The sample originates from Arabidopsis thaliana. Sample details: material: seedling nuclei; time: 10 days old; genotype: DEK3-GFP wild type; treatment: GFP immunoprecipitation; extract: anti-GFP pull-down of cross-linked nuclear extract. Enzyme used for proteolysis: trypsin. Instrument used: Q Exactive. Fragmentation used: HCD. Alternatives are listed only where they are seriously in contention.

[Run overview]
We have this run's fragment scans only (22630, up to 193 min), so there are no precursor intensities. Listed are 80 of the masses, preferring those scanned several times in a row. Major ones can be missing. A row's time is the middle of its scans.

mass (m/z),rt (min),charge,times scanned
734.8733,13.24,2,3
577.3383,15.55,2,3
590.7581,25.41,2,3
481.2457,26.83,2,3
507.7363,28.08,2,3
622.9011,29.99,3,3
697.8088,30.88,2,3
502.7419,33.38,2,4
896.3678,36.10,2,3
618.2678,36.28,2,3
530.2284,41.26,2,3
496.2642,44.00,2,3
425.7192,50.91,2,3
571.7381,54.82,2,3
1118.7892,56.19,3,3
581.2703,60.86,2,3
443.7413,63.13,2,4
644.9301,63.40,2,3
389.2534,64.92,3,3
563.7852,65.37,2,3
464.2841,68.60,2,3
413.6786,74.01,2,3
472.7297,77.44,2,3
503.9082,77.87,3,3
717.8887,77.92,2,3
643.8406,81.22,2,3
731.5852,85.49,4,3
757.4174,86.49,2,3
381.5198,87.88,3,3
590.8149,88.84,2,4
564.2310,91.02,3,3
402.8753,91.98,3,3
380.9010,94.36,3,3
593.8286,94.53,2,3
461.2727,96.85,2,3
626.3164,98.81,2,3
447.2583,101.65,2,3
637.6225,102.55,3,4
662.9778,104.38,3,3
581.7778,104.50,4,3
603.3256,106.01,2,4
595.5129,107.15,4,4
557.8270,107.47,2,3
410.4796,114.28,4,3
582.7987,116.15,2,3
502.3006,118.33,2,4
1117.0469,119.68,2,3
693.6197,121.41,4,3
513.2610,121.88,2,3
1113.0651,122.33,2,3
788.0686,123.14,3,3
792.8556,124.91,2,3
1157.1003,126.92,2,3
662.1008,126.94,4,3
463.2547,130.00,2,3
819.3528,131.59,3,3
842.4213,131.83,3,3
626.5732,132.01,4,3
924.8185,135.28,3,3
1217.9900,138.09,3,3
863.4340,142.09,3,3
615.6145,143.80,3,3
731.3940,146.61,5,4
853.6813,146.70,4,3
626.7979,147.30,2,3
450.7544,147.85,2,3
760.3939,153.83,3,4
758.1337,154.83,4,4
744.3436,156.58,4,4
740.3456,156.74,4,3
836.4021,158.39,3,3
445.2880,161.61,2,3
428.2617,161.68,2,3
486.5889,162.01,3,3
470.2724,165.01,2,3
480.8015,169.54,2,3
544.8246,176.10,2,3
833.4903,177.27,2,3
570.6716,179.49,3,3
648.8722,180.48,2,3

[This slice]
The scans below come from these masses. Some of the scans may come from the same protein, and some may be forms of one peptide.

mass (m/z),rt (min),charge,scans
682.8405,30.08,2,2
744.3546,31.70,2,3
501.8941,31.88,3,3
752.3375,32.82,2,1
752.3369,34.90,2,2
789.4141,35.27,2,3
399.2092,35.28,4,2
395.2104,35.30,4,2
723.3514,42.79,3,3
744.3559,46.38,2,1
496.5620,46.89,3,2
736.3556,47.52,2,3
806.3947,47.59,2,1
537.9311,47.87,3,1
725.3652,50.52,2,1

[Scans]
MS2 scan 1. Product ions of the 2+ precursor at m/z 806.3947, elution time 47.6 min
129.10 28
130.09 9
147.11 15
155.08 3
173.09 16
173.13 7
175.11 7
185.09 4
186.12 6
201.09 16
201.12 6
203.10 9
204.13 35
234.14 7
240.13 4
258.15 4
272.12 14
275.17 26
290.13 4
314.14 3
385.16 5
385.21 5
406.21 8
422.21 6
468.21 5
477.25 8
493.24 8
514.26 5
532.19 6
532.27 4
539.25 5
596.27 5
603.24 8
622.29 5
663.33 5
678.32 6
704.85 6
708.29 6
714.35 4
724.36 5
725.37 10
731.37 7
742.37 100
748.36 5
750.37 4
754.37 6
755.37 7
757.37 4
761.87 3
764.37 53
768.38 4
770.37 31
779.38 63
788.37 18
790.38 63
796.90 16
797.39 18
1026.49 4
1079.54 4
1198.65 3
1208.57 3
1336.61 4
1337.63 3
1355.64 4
Proposed sequence: TTSLEK[Hex]PSEAMAGK (0.90)
Annotated peaks: 129.10 (y(1)-H2O); 130.09 (y(1)-NH3); 147.11 (y(1)); 175.11 (a(2)); 185.09 (b(2)-H2O); 186.12 (y(2)-H2O); 203.10 (b(2)); 204.13 (y(2)); 258.15 (y(3)-NH3); 272.12 (b(3)-H2O); 275.17 (y(3)); 290.13 (b(3)); 314.14 (int PSE); 406.21 (y(4)); 477.25 (y(5)); 514.26 (b(5)-H2O); 532.27 (b(5)); 790.38 (y(8)); 797.39 (p-H2O++)

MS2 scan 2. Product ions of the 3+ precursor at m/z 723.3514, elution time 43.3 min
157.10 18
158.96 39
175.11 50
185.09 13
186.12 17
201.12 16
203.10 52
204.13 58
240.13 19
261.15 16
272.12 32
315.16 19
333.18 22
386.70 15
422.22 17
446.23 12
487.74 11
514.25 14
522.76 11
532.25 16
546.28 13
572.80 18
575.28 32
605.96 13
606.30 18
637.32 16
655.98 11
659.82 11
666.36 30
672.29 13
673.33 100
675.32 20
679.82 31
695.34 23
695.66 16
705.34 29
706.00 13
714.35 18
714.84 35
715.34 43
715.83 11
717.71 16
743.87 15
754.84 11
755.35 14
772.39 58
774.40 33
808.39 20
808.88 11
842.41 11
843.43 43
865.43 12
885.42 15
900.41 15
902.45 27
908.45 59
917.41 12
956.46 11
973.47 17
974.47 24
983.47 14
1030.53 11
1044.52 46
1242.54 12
Compared with scan 1, the neutral mass is about 556.26 Da heavier. Recurring here: scan 1's b(2), b(5) and y(2).
Proposed sequence: TTSLEKPSEAMAGK[Hex]ENAGGK (0.90)
Annotated peaks: 175.11 (a(2)); 185.09 (b(2)-H2O); 186.12 (y(2)-H2O); 203.10 (b(2)); 204.13 (y(2)); 261.15 (y(3)); 272.12 (b(3)-H2O); 315.16 (y(4)-NH3); 446.23 (y(5)); 514.25 (b(5)-H2O); 522.76 (b(10)++); 532.25 (b(5)); 575.28 (y(6)); 655.98 (y(18)+++); 754.84 (y(14)++); 755.35 (y(14)++ isotope); 865.43 (y(7)); 956.46 (b(9)-NH3); 973.47 (b(9)); 974.47 (y(18)-H2O++); 983.47 (y(18)++); 1044.52 (b(10))

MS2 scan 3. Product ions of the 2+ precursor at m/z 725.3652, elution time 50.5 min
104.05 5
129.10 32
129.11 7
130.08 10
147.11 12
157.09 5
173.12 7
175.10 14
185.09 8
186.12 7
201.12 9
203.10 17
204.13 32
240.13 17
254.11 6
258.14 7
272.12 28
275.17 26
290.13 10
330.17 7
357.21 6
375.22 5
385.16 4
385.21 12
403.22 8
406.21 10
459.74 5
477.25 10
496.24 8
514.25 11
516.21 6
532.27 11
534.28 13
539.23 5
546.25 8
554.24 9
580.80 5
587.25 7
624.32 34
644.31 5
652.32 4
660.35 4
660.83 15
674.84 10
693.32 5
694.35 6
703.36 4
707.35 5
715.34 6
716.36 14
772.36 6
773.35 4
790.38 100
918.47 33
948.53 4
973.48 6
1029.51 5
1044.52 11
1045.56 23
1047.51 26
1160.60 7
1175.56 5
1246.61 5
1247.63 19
Compared with scan 1, this peptide measures about 162.06 Da lighter. Shared peaks include scan 1's b(3), b(5), y(3), y(4), y(5) and y(8).
Proposed sequence: TTSLEKPSEAMAGK (0.99)
Annotated peaks: 104.05 (imm M); 258.14 (y(3)-NH3); 272.12 (b(3)-H2O); 275.17 (y(3)); 290.13 (b(3)); 330.17 (int SLE); 375.22 (a(4)); 385.21 (b(4)-H2O); 403.22 (b(4)); 406.21 (y(4)); 459.74 (y(9)++); 477.25 (y(5)); 514.25 (b(5)-H2O); 516.21 (int PSEAM); 532.27 (b(5)); 580.80 (y(11)++); 587.25 (int PSEAMA); 624.32 (y(12)++); 652.32 (b(13)++); 660.35 (b(6)); 674.84 (y(13)++); 693.32 (y(7)); 716.36 (p-H2O++); 772.36 (y(8)-H2O); 773.35 (y(8)-NH3); 790.38 (y(8)); 918.47 (y(9)); 973.48 (b(9)); 1029.51 (y(10)-H2O); 1044.52 (b(10)); 1047.51 (y(10)); 1160.60 (y(11)); 1175.56 (b(11)); 1247.63 (y(12))

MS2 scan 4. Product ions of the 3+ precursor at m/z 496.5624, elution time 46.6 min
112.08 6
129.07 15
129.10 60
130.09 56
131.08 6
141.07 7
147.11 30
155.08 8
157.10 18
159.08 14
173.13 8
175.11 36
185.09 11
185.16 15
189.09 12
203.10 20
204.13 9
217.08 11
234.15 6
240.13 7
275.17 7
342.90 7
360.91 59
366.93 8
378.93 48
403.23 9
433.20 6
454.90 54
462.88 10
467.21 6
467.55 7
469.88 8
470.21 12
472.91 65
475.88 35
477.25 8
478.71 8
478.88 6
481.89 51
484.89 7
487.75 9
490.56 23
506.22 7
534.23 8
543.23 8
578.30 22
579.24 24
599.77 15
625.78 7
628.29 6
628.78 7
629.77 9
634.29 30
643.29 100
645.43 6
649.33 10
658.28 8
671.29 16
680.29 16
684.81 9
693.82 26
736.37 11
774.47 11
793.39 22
Against scan 3, this peptide measures about 37.95 Da heavier. The peaks in common include scan 3's y(3) and y(5). Moved by the same mass, divided by the ion's charge: scan 3's b(13)++ to 671.29, y(9)++ to 478.71, y(11)++ to 599.77, y(12)++ to 643.29, y(13)++ to 693.82.
Proposed sequence: TTSLEKPSEAMAGK + a calcium ion in place of two protons (+37.947 Da) (site open) (0.90)
Annotated peaks: 129.10 (y(1)-H2O); 130.09 (y(1)-NH3); 147.11 (y(1)); 175.11 (a(2)); 185.09 (b(2)-H2O); 203.10 (b(2)); 204.13 (y(2)); 275.17 (y(3)); 462.88 (y(13)+++); 477.25 (y(5)); 478.71 (y(9)++); 490.56 (p-H2O+++); 506.22 (b(9)++); 534.23 (y(10)-H2O++); 543.23 (y(10)++); 599.77 (y(11)++); 634.29 (y(12)-H2O++); 643.29 (y(12)++); 671.29 (b(13)++); 684.81 (y(13)-H2O++); 693.82 (y(13)++)

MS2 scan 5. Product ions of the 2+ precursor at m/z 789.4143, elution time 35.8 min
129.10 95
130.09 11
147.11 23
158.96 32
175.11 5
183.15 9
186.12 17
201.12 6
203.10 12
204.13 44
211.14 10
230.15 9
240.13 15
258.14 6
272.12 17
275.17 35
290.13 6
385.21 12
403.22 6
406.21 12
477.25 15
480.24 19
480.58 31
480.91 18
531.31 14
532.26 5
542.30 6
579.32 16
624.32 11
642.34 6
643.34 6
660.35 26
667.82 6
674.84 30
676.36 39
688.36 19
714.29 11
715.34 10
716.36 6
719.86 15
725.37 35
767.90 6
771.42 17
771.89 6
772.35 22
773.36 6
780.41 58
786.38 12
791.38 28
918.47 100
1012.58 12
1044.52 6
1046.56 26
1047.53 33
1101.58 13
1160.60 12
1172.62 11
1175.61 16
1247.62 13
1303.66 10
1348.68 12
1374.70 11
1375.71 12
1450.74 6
Relative to scan 3, this peptide measures about 128.10 Da heavier. The peaks in common include that scan's y(4), y(5), y(9), y(10), y(11), y(12), y(12)++ and y(13)++. Shifted by that mass: scan 3's b(4) to 531.31 (b(5) here), b(5) to 660.35 (b(6) here), b(9) to 1101.58 (b(10) here), b(10) to 1172.62 (b(11) here), b(11) to 1303.66 (b(12) here).
Proposed sequence: KTTSLEKPSEAMAGK (0.99)
Annotated peaks: 129.10 (y(1)-H2O); 130.09 (y(1)-NH3); 147.11 (y(1)); 175.11 (int TT-CO); 186.12 (y(2)-H2O); 201.12 (int SL); 203.10 (int TT); 204.13 (y(2)); 230.15 (b(2)); 258.14 (y(3)-NH3); 272.12 (int TTS-H2O); 275.17 (y(3)); 290.13 (int TTS); 403.22 (int TTSL); 406.21 (y(4)); 477.25 (y(5)); 531.31 (b(5)); 624.32 (y(12)++); 642.34 (b(6)-H2O); 643.34 (b(6)-NH3); 660.35 (b(6)); 674.84 (y(13)++); 716.36 (b(14)++); 725.37 (y(14)++); 771.42 (b(7)-NH3); 780.41 (p-H2O++); 918.47 (y(9)); 1047.53 (y(10)); 1101.58 (b(10)); 1160.60 (y(11)); 1172.62 (b(11)); 1247.62 (y(12)); 1303.66 (b(12)); 1348.68 (y(13)); 1374.70 (b(13)); 1375.71 (b(13) isotope)

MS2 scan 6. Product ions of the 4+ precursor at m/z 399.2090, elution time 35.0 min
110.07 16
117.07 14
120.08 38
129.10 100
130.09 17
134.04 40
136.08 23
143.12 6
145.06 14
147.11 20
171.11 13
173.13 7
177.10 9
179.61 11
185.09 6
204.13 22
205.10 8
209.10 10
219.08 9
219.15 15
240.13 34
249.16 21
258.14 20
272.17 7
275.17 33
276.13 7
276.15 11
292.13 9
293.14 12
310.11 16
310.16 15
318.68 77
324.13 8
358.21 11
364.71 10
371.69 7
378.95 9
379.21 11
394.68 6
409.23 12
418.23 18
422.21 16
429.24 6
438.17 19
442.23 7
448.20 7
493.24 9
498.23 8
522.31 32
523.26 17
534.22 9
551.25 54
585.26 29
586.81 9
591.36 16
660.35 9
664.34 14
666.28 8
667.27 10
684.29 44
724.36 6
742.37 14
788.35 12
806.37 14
Against scan 5, this peptide measures about 15.99 Da heavier. The peaks in common include that scan's b(6), y(1), y(2) and y(3). Shifted by that mass, divided by the ion's charge: that scan's b(14)++ to 724.36, y(4) to 422.21, y(5) to 493.24.
Proposed sequence: KTTSLEKPSEAM[Oxidation]AGK (0.99)
Annotated peaks: 129.10 (y(1)-H2O); 130.09 (y(1)-NH3); 147.11 (y(1)); 204.13 (y(2)); 258.14 (y(3)-NH3); 275.17 (y(3)); 358.21 (y(4)-CH4SO); 394.68 (y(8)-H2O++); 418.23 (b(4)); 422.21 (y(4)); 429.24 (y(5)-CH4SO); 442.23 (int EKPS); 493.24 (y(5)); 523.26 (y(10)-H2O++); 586.81 (b(11)++); 660.35 (b(6)); 724.36 (b(14)++); 742.37 (y(8)-CH4SO); 806.37 (y(8))

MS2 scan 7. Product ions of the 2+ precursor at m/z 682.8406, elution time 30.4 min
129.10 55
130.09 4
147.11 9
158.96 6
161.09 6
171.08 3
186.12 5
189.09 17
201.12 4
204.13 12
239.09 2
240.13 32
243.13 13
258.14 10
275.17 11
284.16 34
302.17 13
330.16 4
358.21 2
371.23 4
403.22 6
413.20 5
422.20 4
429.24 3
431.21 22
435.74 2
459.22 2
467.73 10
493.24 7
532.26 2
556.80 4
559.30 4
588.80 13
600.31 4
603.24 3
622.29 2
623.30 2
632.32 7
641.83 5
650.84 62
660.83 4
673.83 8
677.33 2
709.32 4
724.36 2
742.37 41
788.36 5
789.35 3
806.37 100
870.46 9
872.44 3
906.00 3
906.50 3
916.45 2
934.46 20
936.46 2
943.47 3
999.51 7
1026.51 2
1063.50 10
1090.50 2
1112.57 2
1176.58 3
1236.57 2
Compared with scan 6, the neutral mass is about 229.14 Da lighter. Shared peaks include scan 6's y(1), y(2), y(3), y(4), y(5) and y(8). Moved by the same mass: that scan's b(4) to 189.09 (b(2) here), b(6) to 431.21 (b(4) here).
Proposed sequence: TSLEKPSEAM[Oxidation]AGK (0.99)
Annotated peaks: 129.10 (y(1)-H2O); 130.09 (y(1)-NH3); 147.11 (y(1)); 161.09 (a(2)); 171.08 (b(2)-H2O); 186.12 (y(2)-H2O); 189.09 (b(2)); 201.12 (int SL); 204.13 (y(2)); 243.13 (int LE); 258.14 (y(3)-NH3); 275.17 (y(3)); 284.16 (b(3)-H2O); 302.17 (b(3)); 330.16 (int SLE); 358.21 (y(4)-CH4SO); 371.23 (int LEK); 403.22 (a(4)); 413.20 (b(4)-H2O); 422.20 (y(4)); 429.24 (y(5)-CH4SO); 431.21 (b(4)); 435.74 (y(9)-CH4SO++); 459.22 (y(9)-NH3++); 467.73 (y(9)++); 493.24 (y(5)); 532.26 (y(10)++); 556.80 (y(11)-CH4SO++); 559.30 (b(5)); 588.80 (y(11)++); 600.31 (y(12)-CH4SO++); 603.24 (int PSEAM[Oxidation]A); 622.29 (y(6)); 623.30 (y(12)-H2O++); 632.32 (y(12)++); 650.84 (p-CH4SO++); 673.83 (p-H2O++); 709.32 (y(7)); 742.37 (y(8)-CH4SO); 788.36 (y(8)-H2O); 806.37 (y(8)); 870.46 (y(9)-CH4SO); 916.45 (y(9)-H2O); 934.46 (y(9)); 943.47 (b(9)); 999.51 (y(10)-CH4SO); 1063.50 (y(10)); 1090.50 (b(10))

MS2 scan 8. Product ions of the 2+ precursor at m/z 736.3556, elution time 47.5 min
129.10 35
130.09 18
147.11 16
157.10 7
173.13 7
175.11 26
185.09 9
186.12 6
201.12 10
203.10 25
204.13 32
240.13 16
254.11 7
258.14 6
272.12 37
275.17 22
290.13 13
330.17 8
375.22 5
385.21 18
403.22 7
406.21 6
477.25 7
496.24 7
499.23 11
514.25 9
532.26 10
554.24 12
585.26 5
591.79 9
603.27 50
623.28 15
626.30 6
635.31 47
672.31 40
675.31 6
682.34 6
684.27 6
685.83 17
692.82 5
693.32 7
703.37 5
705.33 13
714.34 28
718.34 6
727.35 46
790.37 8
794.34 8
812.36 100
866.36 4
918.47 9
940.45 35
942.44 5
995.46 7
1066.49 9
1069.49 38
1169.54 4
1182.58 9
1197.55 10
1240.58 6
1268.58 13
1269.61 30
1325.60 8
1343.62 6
Against scan 3, the neutral mass is about 21.98 Da heavier. Recurring here: scan 3's b(3), b(4), y(3), y(4), y(5), y(7), y(8) and y(9). Moved by the same mass: that scan's b(5) to 554.24, b(6) to 682.34, b(9) to 995.46, b(11) to 1197.55, y(10) to 1069.49.
Proposed sequence: TTSLEKPSEAMAGK with a sodium ion in place of a proton (+21.982 Da); the site is not settled (0.90)
Annotated peaks: 129.10 (y(1)-H2O); 130.09 (y(1)-NH3); 147.11 (y(1)); 173.13 (int SL-CO); 175.11 (a(2)); 185.09 (b(2)-H2O); 186.12 (y(2)-H2O); 201.12 (int SL); 203.10 (b(2)); 204.13 (y(2)); 258.14 (y(3)-NH3); 272.12 (b(3)-H2O); 275.17 (y(3)); 290.13 (b(3)); 375.22 (a(4)); 385.21 (b(4)-H2O); 403.22 (b(4)); 406.21 (y(4)); 477.25 (y(5)); 554.24 (b(5)); 591.79 (y(11)++); 626.30 (y(12)-H2O++); 635.31 (y(12)++); 675.31 (y(7)-H2O); 682.34 (b(6)); 685.83 (y(13)++); 693.32 (y(7)); 727.35 (p-H2O++); 790.37 (y(8)); 918.47 (y(9)); 995.46 (b(9)); 1069.49 (y(10)); 1169.54 (a(11)); 1182.58 (y(11)); 1197.55 (b(11)); 1240.58 (a(12)); 1268.58 (b(12)); 1269.61 (y(12)); 1325.60 (b(13))

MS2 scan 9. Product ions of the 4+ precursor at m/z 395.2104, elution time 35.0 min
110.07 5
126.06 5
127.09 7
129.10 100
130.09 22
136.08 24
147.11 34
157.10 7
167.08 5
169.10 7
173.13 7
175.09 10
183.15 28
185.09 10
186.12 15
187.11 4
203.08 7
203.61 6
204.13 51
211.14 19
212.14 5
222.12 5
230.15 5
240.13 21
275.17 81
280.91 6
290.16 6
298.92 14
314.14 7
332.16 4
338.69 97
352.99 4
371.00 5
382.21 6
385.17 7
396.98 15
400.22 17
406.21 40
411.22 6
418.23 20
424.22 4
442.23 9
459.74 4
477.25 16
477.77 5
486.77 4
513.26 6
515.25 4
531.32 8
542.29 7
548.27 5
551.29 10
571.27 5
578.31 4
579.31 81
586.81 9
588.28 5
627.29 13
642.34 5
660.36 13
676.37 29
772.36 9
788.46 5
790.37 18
The same neutral mass as scan 5, in a different charge state. Shared peaks include scan 5's b(2), b(5), b(6), y(1), y(2), y(3), y(4) and y(5).
Proposed sequence: KTTSLEKPSEAMAGK (0.99)
Annotated peaks: 129.10 (y(1)-H2O); 130.09 (y(1)-NH3); 147.11 (y(1)); 157.10 (b(3)-H2O++); 167.08 (int PS-H2O); 175.09 (int AM-CO); 185.09 (int PS); 186.12 (y(2)-H2O); 187.11 (y(2)-NH3); 203.08 (int AM); 203.61 (y(4)++); 204.13 (y(2)); 212.14 (b(2)-H2O); 230.15 (b(2)); 275.17 (y(3)); 385.17 (int PSEA); 400.22 (b(4)-H2O); 406.21 (y(4)); 418.23 (b(4)); 442.23 (int EKPS); 459.74 (y(9)++); 477.25 (y(5)); 477.77 (b(9)-H2O++); 486.77 (b(9)++); 515.25 (y(10)-H2O++); 531.32 (b(5)); 542.29 (b(10)-H2O++); 551.29 (b(10)++); 586.81 (b(11)++); 588.28 (y(6)-H2O); 642.34 (b(6)-H2O); 660.36 (b(6)); 772.36 (y(8)-H2O); 788.46 (b(7)); 790.37 (y(8))

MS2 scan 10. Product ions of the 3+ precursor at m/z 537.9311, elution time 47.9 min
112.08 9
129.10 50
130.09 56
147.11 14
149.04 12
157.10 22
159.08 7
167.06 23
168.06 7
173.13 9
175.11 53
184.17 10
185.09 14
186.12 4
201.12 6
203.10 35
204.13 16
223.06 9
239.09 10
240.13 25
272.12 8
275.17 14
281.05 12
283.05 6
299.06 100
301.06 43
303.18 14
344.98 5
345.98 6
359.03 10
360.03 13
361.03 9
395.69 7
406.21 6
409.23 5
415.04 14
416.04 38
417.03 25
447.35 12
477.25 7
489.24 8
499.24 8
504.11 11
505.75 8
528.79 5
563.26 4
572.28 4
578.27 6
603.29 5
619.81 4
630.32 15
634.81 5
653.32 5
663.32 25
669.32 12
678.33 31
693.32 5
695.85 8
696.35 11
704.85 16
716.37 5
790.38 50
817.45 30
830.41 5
Same neutral mass as scan 1, in a different charge state and at about the same time. Shared peaks include scan 1's b(2), y(1), y(2), y(3), y(4), y(5) and y(8).
Proposed sequence: TTSLEK[Hex]PSEAMAGK (0.85)
Annotated peaks: 129.10 (y(1)-H2O); 130.09 (y(1)-NH3); 147.11 (y(1)); 175.11 (a(2)); 185.09 (b(2)-H2O); 186.12 (y(2)-H2O); 203.10 (b(2)); 204.13 (y(2)); 272.12 (b(3)-H2O); 275.17 (y(3)); 395.69 (y(8)++); 406.21 (y(4)); 477.25 (y(5)); 693.32 (y(7)); 696.35 (y(12)-H2O++); 790.38 (y(8))

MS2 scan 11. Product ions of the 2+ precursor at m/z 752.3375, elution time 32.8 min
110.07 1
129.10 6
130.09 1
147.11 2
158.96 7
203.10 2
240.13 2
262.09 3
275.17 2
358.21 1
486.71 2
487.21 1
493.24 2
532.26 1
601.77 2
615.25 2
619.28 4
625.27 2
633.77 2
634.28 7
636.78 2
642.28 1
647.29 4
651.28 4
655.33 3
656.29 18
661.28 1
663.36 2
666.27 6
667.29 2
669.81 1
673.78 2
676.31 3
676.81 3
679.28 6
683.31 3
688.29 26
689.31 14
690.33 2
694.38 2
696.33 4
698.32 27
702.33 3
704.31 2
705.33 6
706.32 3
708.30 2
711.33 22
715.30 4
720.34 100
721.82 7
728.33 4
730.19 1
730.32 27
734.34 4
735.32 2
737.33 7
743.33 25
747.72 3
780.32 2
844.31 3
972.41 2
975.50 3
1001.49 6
Proposed sequence: TTSLEKPSEAM[Oxidation]AGK with a calcium ion in place of two protons (+37.947 Da); the site is not settled (0.40)
Annotated peaks: 129.10 (y(1)-H2O); 130.09 (y(1)-NH3); 147.11 (y(1)); 203.10 (b(2)); 275.17 (y(3)); 358.21 (y(4)-CH4SO); 486.71 (y(9)++); 493.24 (y(5)); 532.26 (b(5)); 615.25 (b(11)++); 619.28 (y(12)-CH4SO++); 642.28 (y(12)-H2O++); 651.28 (y(12)++); 679.28 (b(13)++); 720.34 (p-CH4SO++); 743.33 (p-H2O++); 780.32 (y(8)-CH4SO); 844.31 (y(8)); 972.41 (y(9))

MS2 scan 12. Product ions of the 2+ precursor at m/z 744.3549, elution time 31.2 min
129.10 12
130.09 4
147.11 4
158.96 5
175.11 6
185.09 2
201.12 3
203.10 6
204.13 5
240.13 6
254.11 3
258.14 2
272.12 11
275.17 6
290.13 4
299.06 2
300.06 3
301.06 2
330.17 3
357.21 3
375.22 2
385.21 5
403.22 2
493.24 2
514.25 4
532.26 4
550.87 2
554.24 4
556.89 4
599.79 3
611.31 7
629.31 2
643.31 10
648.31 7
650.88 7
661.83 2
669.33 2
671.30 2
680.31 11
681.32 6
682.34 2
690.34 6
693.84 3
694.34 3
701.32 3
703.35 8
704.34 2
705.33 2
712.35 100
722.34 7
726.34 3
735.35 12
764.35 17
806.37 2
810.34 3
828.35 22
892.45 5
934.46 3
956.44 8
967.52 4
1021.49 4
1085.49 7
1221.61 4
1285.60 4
Against scan 8, this peptide measures about 16.00 Da heavier. Shared peaks include that scan's b(2), b(3), b(4), y(1), y(2) and y(3). Moved by the same mass, divided by the ion's charge: that scan's y(5) to 493.24, y(10) to 1085.49, y(11)++ to 599.79, y(12) to 1285.60, y(12)++ to 643.31.
Proposed sequence: TTSLEKPSEAM[Oxidation]AGK with a sodium ion in place of a proton (+21.982 Da); the site is not settled (0.90)
Annotated peaks: 129.10 (y(1)-H2O); 130.09 (y(1)-NH3); 147.11 (y(1)); 175.11 (a(2)); 185.09 (b(2)-H2O); 203.10 (b(2)); 204.13 (y(2)); 258.14 (y(3)-NH3); 272.12 (b(3)-H2O); 275.17 (y(3)); 290.13 (b(3)); 330.17 (int SLE); 375.22 (a(4)); 385.21 (b(4)-H2O); 403.22 (b(4)); 493.24 (y(5)); 514.25 (b(5)-H2O); 532.26 (b(5)); 599.79 (y(11)++); 611.31 (y(12)-CH4SO++); 643.31 (y(12)++); 671.30 (b(13)++); 712.35 (p-CH4SO++); 735.35 (p-H2O++); 764.35 (y(8)-CH4SO); 810.34 (y(8)-H2O); 828.35 (y(8)); 892.45 (y(9)-CH4SO); 956.44 (y(9)); 1021.49 (y(10)-CH4SO); 1085.49 (y(10)); 1221.61 (y(12)-CH4SO); 1285.60 (y(12))

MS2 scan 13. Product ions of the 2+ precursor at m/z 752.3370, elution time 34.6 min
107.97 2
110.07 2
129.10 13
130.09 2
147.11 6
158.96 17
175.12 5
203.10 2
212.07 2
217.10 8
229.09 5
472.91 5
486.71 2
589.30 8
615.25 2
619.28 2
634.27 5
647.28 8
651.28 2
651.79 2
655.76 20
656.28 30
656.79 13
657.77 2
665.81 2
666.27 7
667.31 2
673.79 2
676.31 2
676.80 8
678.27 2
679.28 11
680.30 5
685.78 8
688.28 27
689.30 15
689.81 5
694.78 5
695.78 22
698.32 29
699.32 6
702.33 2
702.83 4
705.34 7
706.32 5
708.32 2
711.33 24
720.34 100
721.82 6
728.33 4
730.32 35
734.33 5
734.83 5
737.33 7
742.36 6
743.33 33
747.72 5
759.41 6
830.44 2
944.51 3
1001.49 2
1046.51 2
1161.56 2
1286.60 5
Proposed sequence: none found

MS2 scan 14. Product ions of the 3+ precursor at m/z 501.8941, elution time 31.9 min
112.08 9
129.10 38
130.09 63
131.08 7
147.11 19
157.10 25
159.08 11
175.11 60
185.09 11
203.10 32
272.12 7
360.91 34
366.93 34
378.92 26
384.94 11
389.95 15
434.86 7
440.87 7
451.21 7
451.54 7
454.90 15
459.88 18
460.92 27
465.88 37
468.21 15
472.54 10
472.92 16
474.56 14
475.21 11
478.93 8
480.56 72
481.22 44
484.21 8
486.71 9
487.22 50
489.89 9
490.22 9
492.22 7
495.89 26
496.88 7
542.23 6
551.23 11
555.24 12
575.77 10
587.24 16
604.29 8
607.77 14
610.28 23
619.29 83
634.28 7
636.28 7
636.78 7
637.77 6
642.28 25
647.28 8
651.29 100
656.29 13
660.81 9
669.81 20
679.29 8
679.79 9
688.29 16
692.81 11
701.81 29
Proposed sequence: TTSLEKPSEAM[Oxidation]AGK plus a calcium ion in place of two protons (+37.947 Da), site not determined (0.40)
Annotated peaks: 129.10 (y(1)-H2O); 130.09 (y(1)-NH3); 147.11 (y(1)); 175.11 (a(2)); 185.09 (b(2)-H2O); 203.10 (b(2)); 272.12 (b(3)-H2O); 468.21 (y(13)+++); 480.56 (p-CH4SO+++); 486.71 (y(9)++); 495.89 (p-H2O+++); 542.23 (y(10)-H2O++); 551.23 (y(10)++); 575.77 (y(11)-CH4SO++); 607.77 (y(11)++); 619.29 (y(12)-CH4SO++); 642.28 (y(12)-H2O++); 651.29 (y(12)++); 669.81 (y(13)-CH4SO++); 679.29 (b(13)++); 679.79 (b(13)++ isotope); 692.81 (y(13)-H2O++); 701.81 (y(13)++)

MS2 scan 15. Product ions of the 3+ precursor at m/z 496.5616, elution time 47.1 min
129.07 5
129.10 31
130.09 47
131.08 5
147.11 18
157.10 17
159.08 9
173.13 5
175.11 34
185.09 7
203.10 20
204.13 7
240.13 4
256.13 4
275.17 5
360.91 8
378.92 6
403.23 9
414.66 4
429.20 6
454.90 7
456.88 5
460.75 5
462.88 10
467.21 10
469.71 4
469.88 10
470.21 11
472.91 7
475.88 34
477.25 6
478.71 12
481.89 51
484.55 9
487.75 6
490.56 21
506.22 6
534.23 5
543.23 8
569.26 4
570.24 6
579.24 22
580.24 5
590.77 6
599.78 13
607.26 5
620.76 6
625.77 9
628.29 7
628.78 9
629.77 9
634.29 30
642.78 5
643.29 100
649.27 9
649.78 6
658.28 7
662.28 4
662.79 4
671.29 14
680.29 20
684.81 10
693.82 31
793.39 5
Proposed sequence: not identified

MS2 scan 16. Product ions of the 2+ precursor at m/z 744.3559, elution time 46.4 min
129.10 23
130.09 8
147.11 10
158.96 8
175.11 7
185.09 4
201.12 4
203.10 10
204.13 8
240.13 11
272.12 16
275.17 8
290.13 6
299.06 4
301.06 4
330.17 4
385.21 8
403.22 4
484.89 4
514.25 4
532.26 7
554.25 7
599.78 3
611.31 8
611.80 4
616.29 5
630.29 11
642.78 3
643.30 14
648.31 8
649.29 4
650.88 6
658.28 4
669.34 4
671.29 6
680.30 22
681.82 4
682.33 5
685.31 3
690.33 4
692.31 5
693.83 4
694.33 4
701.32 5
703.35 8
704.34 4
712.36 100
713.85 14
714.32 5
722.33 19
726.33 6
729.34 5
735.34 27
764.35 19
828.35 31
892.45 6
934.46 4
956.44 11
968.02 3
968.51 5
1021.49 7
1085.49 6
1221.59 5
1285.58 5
The same precursor as scan 12, but 15 min later. A modification may sit on another residue here, which would move the fragments between the two sites. The peaks in common include scan 12's b(4), b(13)++, y(1), y(2), y(3), y(10), y(11)++ and y(12)++.
Proposed sequence: TTSLEKPSEAM[Oxidation]AGK, carrying a sodium ion in place of a proton (+21.982 Da) at an undetermined site (0.85)
Annotated peaks: 129.10 (y(1)-H2O); 130.09 (y(1)-NH3); 147.11 (y(1)); 175.11 (a(2)); 185.09 (b(2)-H2O); 203.10 (b(2)); 204.13 (y(2)); 272.12 (b(3)-H2O); 275.17 (y(3)); 290.13 (b(3)); 385.21 (b(4)-H2O); 403.22 (b(4)); 554.25 (b(5)); 599.78 (y(11)++); 611.31 (y(12)-CH4SO++); 642.78 (b(12)++); 643.30 (y(12)++); 671.29 (b(13)++); 682.33 (b(6)); 685.31 (y(13)-NH3++); 693.83 (y(13)++); 694.33 (y(13)++ isotope); 712.36 (p-CH4SO++); 735.34 (p-H2O++); 934.46 (y(9)); 1021.49 (y(10)-CH4SO); 1085.49 (y(10))

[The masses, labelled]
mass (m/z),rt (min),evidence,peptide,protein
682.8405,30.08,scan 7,TSLEKPSEAM[Oxidation]AGK,DEK3
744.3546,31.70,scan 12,TTSLEKPSEAM[Oxidation]AGK + a sodium ion in place of a proton (+21.982 Da) (site open),DEK3
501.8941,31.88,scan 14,"TTSLEKPSEAM[Oxidation]AGK, carrying a calcium ion in place of two protons (+37.947 Da) at an undetermined site (only a guess)","DEK3, if the peptide is right"
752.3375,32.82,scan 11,TTSLEKPSEAM[Oxidation]AGK with a calcium ion in place of two protons (+37.947 Da); the site is not settled (only a guess),"DEK3, if the peptide is right"
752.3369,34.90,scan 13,no label,-
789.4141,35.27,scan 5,KTTSLEKPSEAMAGK,DEK3
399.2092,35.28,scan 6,KTTSLEKPSEAM[Oxidation]AGK,DEK3
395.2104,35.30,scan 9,KTTSLEKPSEAMAGK,DEK3
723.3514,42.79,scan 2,TTSLEKPSEAMAGK[Hex]ENAGGK,DEK3
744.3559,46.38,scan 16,TTSLEKPSEAM[Oxidation]AGK + a sodium ion in place of a proton (+21.982 Da) (site open),DEK3
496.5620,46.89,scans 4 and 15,"TTSLEKPSEAMAGK plus a calcium ion in place of two protons (+37.947 Da), site not determined",DEK3
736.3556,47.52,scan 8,TTSLEKPSEAMAGK with a sodium ion in place of a proton (+21.982 Da); the site is not settled,DEK3
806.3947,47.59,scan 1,TTSLEK[Hex]PSEAMAGK,DEK3
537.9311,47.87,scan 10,TTSLEK[Hex]PSEAMAGK,DEK3
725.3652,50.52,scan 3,TTSLEKPSEAMAGK,DEK3

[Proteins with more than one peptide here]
- Scans 1, 2, 3, 4, 5, 6, 7, 8, 9, 10, 12 and 16: 4 peptides of DEK domain-containing chromatin-associated protein 3 (DEK3, Q9SUA1). These scans cover residues 15-35 of its 763 residues. Scans 11 and 14 may belong here too.